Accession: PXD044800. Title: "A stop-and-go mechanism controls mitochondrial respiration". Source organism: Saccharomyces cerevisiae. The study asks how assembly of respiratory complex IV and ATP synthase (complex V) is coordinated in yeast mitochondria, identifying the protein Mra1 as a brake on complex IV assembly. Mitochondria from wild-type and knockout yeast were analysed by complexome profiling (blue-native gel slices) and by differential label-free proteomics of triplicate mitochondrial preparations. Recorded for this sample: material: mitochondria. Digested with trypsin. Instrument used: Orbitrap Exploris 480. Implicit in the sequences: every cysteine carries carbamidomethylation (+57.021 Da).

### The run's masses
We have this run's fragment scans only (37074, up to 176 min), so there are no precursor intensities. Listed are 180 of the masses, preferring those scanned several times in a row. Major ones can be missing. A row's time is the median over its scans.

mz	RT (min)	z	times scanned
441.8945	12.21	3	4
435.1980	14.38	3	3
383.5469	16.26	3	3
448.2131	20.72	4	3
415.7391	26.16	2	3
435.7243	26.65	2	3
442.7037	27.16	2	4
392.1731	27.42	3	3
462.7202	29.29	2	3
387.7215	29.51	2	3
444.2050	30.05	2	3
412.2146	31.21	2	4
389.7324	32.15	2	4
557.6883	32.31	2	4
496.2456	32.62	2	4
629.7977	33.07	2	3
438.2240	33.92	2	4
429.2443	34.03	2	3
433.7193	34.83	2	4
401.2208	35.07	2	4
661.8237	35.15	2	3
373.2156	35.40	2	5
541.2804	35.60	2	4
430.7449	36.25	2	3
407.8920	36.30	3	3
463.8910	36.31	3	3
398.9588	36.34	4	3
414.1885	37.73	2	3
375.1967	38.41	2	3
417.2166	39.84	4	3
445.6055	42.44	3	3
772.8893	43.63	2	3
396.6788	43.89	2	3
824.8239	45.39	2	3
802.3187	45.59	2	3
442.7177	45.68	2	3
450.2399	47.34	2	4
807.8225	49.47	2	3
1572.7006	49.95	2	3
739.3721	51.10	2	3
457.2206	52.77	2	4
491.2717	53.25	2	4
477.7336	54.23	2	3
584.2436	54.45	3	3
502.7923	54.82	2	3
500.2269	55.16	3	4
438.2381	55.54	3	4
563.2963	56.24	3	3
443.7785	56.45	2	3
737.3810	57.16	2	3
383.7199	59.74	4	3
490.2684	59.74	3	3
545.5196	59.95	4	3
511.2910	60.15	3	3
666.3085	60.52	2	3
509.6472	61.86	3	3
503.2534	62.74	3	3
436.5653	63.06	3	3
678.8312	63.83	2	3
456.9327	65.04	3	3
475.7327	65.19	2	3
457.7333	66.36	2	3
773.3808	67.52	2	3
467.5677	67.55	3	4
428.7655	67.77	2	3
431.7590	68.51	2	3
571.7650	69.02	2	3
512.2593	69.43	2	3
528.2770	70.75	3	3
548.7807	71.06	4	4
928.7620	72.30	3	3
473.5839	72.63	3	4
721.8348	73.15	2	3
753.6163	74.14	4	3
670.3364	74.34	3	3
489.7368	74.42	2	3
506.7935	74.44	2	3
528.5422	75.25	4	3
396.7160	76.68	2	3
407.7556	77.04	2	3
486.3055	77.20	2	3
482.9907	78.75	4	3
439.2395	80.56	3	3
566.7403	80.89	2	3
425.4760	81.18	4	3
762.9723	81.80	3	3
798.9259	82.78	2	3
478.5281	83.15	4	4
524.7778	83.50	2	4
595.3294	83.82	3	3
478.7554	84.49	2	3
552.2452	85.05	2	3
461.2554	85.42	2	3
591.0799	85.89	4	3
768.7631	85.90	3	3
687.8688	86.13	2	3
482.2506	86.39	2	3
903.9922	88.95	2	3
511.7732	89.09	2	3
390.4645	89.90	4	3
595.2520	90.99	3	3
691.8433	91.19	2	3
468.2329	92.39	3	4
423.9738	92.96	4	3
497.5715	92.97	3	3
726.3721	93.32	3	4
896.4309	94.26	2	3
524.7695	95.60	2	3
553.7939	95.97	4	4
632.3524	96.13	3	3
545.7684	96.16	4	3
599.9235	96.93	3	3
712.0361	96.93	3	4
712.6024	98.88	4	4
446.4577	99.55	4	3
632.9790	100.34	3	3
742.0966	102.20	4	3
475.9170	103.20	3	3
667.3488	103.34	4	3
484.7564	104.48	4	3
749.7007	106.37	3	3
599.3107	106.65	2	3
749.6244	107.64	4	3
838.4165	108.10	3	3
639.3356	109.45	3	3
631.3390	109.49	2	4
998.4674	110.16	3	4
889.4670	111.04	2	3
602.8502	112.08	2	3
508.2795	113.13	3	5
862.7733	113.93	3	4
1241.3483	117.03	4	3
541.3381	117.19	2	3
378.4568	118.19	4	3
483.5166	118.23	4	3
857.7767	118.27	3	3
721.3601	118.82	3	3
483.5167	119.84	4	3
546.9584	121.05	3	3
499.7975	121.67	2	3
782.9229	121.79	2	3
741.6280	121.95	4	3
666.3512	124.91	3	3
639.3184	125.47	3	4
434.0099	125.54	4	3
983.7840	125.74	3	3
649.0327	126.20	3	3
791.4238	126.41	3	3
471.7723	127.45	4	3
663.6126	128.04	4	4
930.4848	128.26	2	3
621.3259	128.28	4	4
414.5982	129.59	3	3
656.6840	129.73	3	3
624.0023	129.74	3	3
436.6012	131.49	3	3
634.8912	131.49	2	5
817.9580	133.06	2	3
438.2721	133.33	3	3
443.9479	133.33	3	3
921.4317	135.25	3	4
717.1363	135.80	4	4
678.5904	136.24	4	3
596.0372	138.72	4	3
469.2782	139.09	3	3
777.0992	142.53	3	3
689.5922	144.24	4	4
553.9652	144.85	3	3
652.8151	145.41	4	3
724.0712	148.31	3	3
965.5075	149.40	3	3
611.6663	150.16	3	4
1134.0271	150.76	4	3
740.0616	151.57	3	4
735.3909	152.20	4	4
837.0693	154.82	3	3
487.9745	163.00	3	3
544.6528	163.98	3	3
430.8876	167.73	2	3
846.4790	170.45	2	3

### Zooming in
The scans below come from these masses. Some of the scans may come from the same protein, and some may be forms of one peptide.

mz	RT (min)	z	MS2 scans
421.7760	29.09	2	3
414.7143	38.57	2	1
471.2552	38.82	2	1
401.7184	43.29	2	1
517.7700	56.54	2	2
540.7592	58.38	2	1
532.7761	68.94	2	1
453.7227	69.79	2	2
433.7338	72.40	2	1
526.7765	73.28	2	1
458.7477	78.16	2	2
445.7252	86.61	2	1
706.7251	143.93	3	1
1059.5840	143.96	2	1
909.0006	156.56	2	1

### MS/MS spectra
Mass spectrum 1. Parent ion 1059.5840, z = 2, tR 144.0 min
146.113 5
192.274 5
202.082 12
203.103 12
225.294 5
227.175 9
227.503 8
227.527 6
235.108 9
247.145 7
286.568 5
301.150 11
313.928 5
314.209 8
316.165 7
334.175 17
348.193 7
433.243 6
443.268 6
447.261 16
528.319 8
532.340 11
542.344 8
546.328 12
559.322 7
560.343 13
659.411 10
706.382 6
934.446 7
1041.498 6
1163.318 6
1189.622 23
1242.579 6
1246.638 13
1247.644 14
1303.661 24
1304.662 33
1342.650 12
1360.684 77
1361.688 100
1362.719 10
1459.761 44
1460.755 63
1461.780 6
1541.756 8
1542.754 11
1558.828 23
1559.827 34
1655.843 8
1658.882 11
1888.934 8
Explained peaks: y5 (559.322) | y6 (706.382) | y11 (1189.622) | y12 (1246.638) | y13 (1303.661) | y14 (1360.684) | y15 (1459.761) | y16 (1558.828) | b2 (227.175) | b3 (314.209) | b5 (560.343) | b6 (659.411) | b16 (1559.827) | b4-H2O (443.268) | SF internal (235.108) | FV internal (247.145) | SFV-H2O internal (316.165) | SFV internal (334.175) | LSF internal (348.193) | SFVV internal (433.243) | LSFV internal (447.261) | y12 13C (1247.644) | y13 13C (1304.662) | y14 13C (1361.688) | y15 13C (1460.755)
Sequence: LLSFVVVGGGPTGVEFAAELR, 99%

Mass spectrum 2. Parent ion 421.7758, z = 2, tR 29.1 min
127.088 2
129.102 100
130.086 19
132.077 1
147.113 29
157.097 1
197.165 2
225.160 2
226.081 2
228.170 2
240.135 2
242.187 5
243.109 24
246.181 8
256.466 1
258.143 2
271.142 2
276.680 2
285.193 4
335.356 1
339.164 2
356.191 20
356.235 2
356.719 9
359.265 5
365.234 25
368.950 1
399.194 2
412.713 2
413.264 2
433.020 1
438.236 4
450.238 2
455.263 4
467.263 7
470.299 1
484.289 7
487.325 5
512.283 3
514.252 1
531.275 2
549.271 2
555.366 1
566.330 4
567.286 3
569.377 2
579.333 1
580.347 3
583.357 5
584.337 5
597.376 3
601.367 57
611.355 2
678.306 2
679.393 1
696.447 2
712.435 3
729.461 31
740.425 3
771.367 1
Explained peaks: y1 (147.113) | y2 (246.181) | y3 (359.265) | y4 (487.325) | y5 (601.367) | y6 (729.461) | y6^2 (365.234) | b2 (242.187) | b4 (484.289) | b5 (597.376) | b6 (696.447) | y1-H2O (129.102) | y1-NH3 (130.086) | y2-H2O (228.170) | y4-NH3 (470.299) | y5-NH3 (584.337) | y6-NH3 (712.435) | y6-NH3^2 (356.719) | b2-NH3 (225.160) | b4-NH3 (467.263) | b5-NH3 (580.347) | a5 (569.377) | p-NH3^2 (413.264) | NQ internal (243.109) | NQI internal (356.191) | NQIV internal (455.263)
Sequence: LKNQIVK, 99%

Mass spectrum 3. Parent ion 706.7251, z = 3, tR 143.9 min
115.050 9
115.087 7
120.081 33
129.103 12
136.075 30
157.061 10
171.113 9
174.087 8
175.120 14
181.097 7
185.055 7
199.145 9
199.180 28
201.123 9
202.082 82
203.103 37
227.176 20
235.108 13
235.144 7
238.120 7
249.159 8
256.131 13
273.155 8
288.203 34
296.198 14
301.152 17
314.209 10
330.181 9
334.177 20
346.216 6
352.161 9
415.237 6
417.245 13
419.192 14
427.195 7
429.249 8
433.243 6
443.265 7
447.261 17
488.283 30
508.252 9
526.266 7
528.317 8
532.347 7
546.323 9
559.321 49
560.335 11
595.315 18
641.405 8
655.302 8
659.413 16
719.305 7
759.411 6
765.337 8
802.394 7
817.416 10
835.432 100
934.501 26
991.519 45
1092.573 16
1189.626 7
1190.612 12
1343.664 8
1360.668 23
The same neutral mass as scan 1, in a different charge state and at about the same time. Shared peaks include that scan's b2, b3, b6, y5, y11 and y14.
Explained peaks: y1 (175.120) | y2 (288.203) | y3 (417.245) | y4 (488.283) | y5 (559.321) | y7 (835.432) | y8 (934.501) | y9 (991.519) | y10 (1092.573) | y11 (1189.626) | y11^2 (595.315) | y14 (1360.668) | b2 (227.176) | b3 (314.209) | b6 (659.413) | y7-H2O (817.416) | y14-NH3 (1343.664) | b3-H2O (296.198) | b4-H2O (443.265) | b6-H2O (641.405) | a2 (199.180) | GG internal (115.050) | VV internal (199.145) | LS internal (201.123) | SF internal (235.108) | GPT-H2O internal (238.120) | GPT internal (256.131) | SFV internal (334.177) | EFAA internal (419.192) | SFVV internal (433.243) | LSFV internal (447.261) | immonium F (120.081)
Sequence: LLSFVVVGGGPTGVEFAAELR, 99%

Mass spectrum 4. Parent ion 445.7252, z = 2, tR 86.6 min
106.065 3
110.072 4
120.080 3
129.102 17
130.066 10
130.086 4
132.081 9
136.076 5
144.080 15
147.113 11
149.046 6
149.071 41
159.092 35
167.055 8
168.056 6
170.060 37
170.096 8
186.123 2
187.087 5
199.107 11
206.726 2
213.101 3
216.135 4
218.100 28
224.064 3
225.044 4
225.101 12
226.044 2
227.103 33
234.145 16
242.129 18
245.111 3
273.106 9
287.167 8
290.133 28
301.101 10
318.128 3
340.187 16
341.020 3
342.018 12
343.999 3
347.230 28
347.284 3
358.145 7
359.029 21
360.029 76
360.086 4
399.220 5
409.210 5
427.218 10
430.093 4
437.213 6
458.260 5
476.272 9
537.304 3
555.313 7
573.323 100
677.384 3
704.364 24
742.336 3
Explained peaks: y1 (147.113) | y2 (234.145) | y3 (347.230) | y4 (476.272) | y5 (573.323) | y5^2 (287.167) | y6 (704.364) | b2 (318.128) | y1-H2O (129.102) | y1-NH3 (130.086) | y2-H2O (216.135) | y4-H2O (458.260) | y5-H2O (555.313) | a2 (290.133) | p-NH3^2 (437.213) | PEL internal (340.187) | MPE internal (358.145) | PELS internal (427.218) | immonium W (159.092)
Sequence: WMPELSK, 99%

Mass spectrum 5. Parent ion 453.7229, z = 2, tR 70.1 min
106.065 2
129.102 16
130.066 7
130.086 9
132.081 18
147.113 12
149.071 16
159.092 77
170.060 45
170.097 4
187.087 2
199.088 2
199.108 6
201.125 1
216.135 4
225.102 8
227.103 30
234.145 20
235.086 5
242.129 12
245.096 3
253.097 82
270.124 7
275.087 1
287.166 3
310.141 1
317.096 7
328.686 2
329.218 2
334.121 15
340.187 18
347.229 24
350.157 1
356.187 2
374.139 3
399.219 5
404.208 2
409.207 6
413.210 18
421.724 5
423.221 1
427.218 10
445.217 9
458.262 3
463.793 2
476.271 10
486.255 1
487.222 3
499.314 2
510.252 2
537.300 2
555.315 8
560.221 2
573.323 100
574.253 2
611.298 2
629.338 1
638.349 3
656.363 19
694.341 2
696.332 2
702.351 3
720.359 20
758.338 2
Against scan 4, this peptide measures about 16.00 Da heavier. The peaks in common include scan 4's y1, y2, y3, y4, y5 and y5^2. Moved by the same mass: that scan's b2 to 334.121, y6 to 720.359.
Explained peaks: y1 (147.113) | y2 (234.145) | y3 (347.229) | y4 (476.271) | y5 (573.323) | y5^2 (287.166) | y6 (720.359) | b2 (334.121) | b4 (560.221) | y1-H2O (129.102) | y1-NH3 (130.086) | y2-H2O (216.135) | y3-H2O (329.218) | y4-H2O (458.262) | y5-H2O (555.315) | y6-CH4SO (656.363) | y6-H2O (702.351) | b2-CH4SO (270.124) | b6-CH4SO (696.332) | p-CH4SO^2 (421.724) | PE-CO internal (199.108) | LS internal (201.125) | PE internal (227.103) | M[Oxidation]P internal (245.096) | PEL internal (340.187) | M[Oxidation]PE internal (374.139) | PELS internal (427.218) | M[Oxidation]PEL internal (487.222) | immonium W (159.092)
Sequence: WM[Oxidation]PELSK, 99%

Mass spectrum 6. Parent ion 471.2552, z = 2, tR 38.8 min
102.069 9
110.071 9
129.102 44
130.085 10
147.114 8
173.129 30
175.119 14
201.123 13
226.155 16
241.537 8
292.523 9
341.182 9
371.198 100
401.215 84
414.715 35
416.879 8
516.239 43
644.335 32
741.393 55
Explained peaks: y1 (175.119) | y3 (401.215) | y4 (516.239) | y5 (644.335) | y6 (741.393) | y6^2 (371.198) | y7^2 (414.715) | b2 (201.123) | a2 (173.129) | PK internal (226.155) | PKD internal (341.182)
Sequence: LSPKDPER, 99%

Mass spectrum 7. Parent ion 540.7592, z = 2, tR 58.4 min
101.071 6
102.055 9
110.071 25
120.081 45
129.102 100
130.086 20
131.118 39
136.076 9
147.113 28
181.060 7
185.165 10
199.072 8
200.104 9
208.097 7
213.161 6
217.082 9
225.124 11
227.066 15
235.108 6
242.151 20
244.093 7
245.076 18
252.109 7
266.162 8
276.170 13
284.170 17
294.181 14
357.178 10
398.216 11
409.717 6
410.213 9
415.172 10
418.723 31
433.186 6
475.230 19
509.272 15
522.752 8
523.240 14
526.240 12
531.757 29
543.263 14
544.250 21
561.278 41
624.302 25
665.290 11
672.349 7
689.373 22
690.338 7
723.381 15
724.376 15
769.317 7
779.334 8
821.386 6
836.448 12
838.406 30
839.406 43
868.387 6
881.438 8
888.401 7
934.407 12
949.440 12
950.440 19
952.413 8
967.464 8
Explained peaks: y1 (147.113) | y2 (284.170) | y3 (398.216) | y4 (561.278) | y5 (689.373) | y6 (836.448) | y6^2 (418.723) | b2 (245.076) | b7 (934.407) | y1-H2O (129.102) | y1-NH3 (130.086) | y2-H2O (266.162) | y4-NH3 (544.250) | y5-NH3 (672.349) | y6-NH3^2 (410.213) | b2-H2O (227.066) | b4-NH3^2 (252.109) | b5-H2O (665.290) | b6-H2O (779.334) | a1 (102.055) | a2 (217.082) | p-H2O^2 (531.757) | FK internal (276.170) | YNH internal (415.172) | immonium H (110.071) | immonium F (120.081) | immonium Y (136.076)
Sequence: EDFKYNHK, 99%

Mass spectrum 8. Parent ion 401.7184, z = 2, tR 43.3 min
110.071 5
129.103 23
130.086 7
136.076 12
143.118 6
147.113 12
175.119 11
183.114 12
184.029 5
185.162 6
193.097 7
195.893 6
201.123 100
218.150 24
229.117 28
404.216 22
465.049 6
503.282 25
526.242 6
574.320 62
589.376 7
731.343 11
Explained peaks: y1 (147.113) | y2 (218.150) | y4 (404.216) | y5 (503.282) | y6 (574.320) | b2 (229.117) | y1-H2O (129.103) | y1-NH3 (130.086) | a2 (201.123)
Sequence: DLAVGEAK, 99%

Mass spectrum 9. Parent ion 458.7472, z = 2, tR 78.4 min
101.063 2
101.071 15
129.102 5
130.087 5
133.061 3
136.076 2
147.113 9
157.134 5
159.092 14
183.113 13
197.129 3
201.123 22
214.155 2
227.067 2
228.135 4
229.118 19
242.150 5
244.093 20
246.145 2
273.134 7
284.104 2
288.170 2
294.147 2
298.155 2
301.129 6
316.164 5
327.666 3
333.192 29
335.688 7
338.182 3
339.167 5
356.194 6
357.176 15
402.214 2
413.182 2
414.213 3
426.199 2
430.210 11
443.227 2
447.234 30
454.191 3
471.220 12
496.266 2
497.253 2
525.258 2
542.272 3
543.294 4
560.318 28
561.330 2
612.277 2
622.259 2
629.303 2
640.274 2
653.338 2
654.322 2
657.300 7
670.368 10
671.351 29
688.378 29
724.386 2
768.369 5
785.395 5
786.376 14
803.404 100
Explained peaks: y1 (147.113) | y2 (333.192) | y3 (447.234) | y4 (560.318) | y5 (688.378) | y6 (803.404) | b2 (229.118) | b3 (357.176) | y1-H2O (129.102) | y1-NH3 (130.087) | y2-NH3 (316.164) | y3-NH3 (430.210) | y4-NH3 (543.294) | y5-NH3 (671.351) | y6-H2O (785.395) | y6-NH3 (786.376) | b3-H2O (339.167) | a2 (201.123) | QL-CO internal (214.155) | LN internal (228.135) | QL internal (242.150) | DQ internal (244.093) | NW-CO internal (273.134) | NW internal (301.129) | QLN internal (356.194) | LNW internal (414.213) | DQLN internal (471.220) | QLNW internal (542.272) | immonium Q (101.071) | immonium W (159.092)
Sequence: IDQLNWK, 99%

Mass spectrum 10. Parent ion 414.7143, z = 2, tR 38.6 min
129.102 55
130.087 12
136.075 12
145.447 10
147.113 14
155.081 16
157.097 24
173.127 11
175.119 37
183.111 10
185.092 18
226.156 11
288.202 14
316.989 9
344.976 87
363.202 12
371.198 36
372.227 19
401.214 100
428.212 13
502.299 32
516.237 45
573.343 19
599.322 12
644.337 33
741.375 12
Relative to scan 6, the neutral mass is about 113.08 Da lighter. Recurring here: that scan's y1, y3, y4, y5 and y6^2.
Explained peaks: y1 (175.119) | y3 (401.214) | y4 (516.237) | y5 (644.337) | y6^2 (371.198) | b2 (185.092) | b4 (428.212) | a2 (157.097) | PK internal (226.156)
Sequence: SPKDPER, 99%

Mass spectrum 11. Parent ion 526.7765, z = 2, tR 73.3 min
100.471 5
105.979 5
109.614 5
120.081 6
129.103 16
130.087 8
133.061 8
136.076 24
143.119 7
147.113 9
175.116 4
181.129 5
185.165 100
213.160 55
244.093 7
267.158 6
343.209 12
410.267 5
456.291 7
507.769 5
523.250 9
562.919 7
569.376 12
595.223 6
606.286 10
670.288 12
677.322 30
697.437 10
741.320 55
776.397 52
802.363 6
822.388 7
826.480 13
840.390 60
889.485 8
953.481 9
Explained peaks: y1 (147.113) | y4 (523.250) | y5 (670.288) | y6 (741.320) | y7 (840.390) | y8 (953.481) | b2 (213.160) | y1-H2O (129.103) | y1-NH3 (130.087) | y5-CH4SO (606.286) | y6-CH4SO (677.322) | y7-CH4SO (776.397) | y7-H2O (822.388) | a2 (185.165)
Sequence: VLVAM[Oxidation]DW[Trp->Kynurenin]AK, 85%

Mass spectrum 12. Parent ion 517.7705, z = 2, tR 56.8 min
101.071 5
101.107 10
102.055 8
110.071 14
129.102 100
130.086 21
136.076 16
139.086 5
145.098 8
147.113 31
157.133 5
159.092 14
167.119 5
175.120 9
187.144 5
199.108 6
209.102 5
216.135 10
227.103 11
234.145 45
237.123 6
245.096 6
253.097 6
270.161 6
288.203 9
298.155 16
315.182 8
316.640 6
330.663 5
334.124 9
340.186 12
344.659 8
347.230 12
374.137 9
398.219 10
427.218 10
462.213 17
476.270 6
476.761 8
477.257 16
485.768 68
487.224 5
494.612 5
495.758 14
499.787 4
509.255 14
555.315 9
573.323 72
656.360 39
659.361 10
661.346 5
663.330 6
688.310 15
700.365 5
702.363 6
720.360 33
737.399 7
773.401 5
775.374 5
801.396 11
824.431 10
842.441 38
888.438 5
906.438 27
Relative to scan 5, this peptide measures about 128.10 Da heavier. The peaks in common include that scan's y1, y2, y3, y4, y5 and y6. Shifted by that mass: that scan's b2 to 462.213 (b3 here), b4 to 688.310 (b5 here).
Explained peaks: y1 (147.113) | y2 (234.145) | y3 (347.230) | y4 (476.270) | y5 (573.323) | y6 (720.360) | y7 (906.438) | b2 (315.182) | b3 (462.213) | b5 (688.310) | b5^2 (344.659) | b6 (801.396) | y1-H2O (129.102) | y1-NH3 (130.086) | y2-H2O (216.135) | y5-H2O (555.315) | y6-CH4SO (656.360) | y7-CH4SO (842.441) | b2-NH3 (298.155) | b3-CH4SO (398.219) | b6-CH4SO (737.399) | b7-CH4SO (824.431) | a1 (101.107) | a6 (773.401) | p-CH4SO^2 (485.768) | p-NH3^2 (509.255) | PE-CO internal (199.108) | PE internal (227.103) | M[Oxidation]P internal (245.096) | WM[Oxidation] internal (334.124) | PEL internal (340.186) | M[Oxidation]PE internal (374.137) | PELS internal (427.218) | M[Oxidation]PEL internal (487.224) | immonium E (102.055) | immonium W (159.092)
Sequence: KWM[Oxidation]PELSK, 99%

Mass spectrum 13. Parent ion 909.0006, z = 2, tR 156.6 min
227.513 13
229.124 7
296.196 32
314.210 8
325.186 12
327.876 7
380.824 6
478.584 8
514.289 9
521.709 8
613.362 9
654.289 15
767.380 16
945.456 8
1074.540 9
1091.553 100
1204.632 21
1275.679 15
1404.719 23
Explained peaks: y5 (654.289) | y6 (767.380) | y9 (1091.553) | y10 (1204.632) | y11 (1275.679) | y12 (1404.719) | b3 (314.210) | b6 (613.362) | y9-NH3 (1074.540) | b3-H2O (296.196) | LPN internal (325.186)
Sequence: VTLVEALPNILNMFDK, 90%

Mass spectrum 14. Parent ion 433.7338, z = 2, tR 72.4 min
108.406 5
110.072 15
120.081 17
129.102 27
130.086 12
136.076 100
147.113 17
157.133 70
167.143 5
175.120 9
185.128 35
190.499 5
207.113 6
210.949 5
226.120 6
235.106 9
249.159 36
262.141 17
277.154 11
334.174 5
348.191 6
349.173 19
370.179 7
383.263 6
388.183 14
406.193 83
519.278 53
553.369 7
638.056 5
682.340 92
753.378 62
Explained peaks: y1 (147.113) | y2 (262.141) | y3 (349.173) | y4 (406.193) | y5 (519.278) | y6 (682.340) | y7 (753.378) | b2 (185.128) | b3 (348.191) | y1-H2O (129.102) | y1-NH3 (130.086) | y4-H2O (388.183) | a2 (157.133) | AY-CO internal (207.113) | AY internal (235.106) | YI-CO internal (249.159) | YI internal (277.154) | YIG internal (334.174) | immonium Y (136.076)
Sequence: LAYIGSDK, 99%

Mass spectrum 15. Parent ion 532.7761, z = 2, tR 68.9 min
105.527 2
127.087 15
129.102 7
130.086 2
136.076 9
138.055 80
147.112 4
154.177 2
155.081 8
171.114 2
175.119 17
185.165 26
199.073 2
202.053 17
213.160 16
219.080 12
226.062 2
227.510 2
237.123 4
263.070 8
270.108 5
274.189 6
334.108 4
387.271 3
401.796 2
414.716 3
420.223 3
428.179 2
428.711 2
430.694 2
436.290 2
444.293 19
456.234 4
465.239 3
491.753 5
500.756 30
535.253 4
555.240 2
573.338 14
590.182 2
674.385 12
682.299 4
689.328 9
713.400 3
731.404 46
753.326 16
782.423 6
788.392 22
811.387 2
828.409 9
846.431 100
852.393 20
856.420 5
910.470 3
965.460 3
Against scan 11, this peptide measures about 12.00 Da heavier. The peaks in common include that scan's b2 and y1. Moved by the same mass: scan 11's y4 to 535.253, y5 to 682.299, y6 to 753.326, y7 to 852.393, y8 to 965.460.
Explained peaks: y1 (147.112) | y3 (420.223) | y4 (535.253) | y5 (682.299) | y6 (753.326) | y7 (852.393) | y8 (965.460) | b2 (213.160) | y1-H2O (129.102) | y1-NH3 (130.086) | y6-CH4SO (689.328) | y7-CH4SO (788.392) | a2 (185.165)
Sequence: VLVAM[Oxidation]DW[Oxidation]AK, 75%

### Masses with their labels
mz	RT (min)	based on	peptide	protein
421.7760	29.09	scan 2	LKNQIVK	NDE1
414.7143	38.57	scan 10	SPKDPER	NDE1
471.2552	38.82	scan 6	LSPKDPER	NDE1
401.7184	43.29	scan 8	DLAVGEAK	NDE1
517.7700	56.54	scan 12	KWM[Oxidation]PELSK	NDE1
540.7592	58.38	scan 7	EDFKYNHK	NDE1
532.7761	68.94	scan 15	VLVAM[Oxidation]DW[Oxidation]AK (uncertain)	NDE1, if the peptide is right
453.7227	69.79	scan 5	WM[Oxidation]PELSK	NDE1
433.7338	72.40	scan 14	LAYIGSDK	NDE1
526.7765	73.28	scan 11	VLVAM[Oxidation]DW[Trp->Kynurenin]AK	NDE1
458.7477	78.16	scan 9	IDQLNWK	NDE1
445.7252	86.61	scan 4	WMPELSK	NDE1
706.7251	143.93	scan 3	LLSFVVVGGGPTGVEFAAELR	NDE1
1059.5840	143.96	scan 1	LLSFVVVGGGPTGVEFAAELR	NDE1
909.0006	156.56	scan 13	VTLVEALPNILNMFDK	NDE1

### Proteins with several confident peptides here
- Scans 1, 2, 3, 4, 5, 6, 7, 8, 9, 10, 11, 12, 13 and 14: 12 peptides of External NADH-ubiquinone oxidoreductase 1, mitochondrial (NDE1, P40215). These scans cover residues 264-271, 274-294, 303-310, 314-329, 456-462, 475-481, 487-494, 497-504, 508-515 and 542-550 of its 560 residues. Scan 15 may belong here too.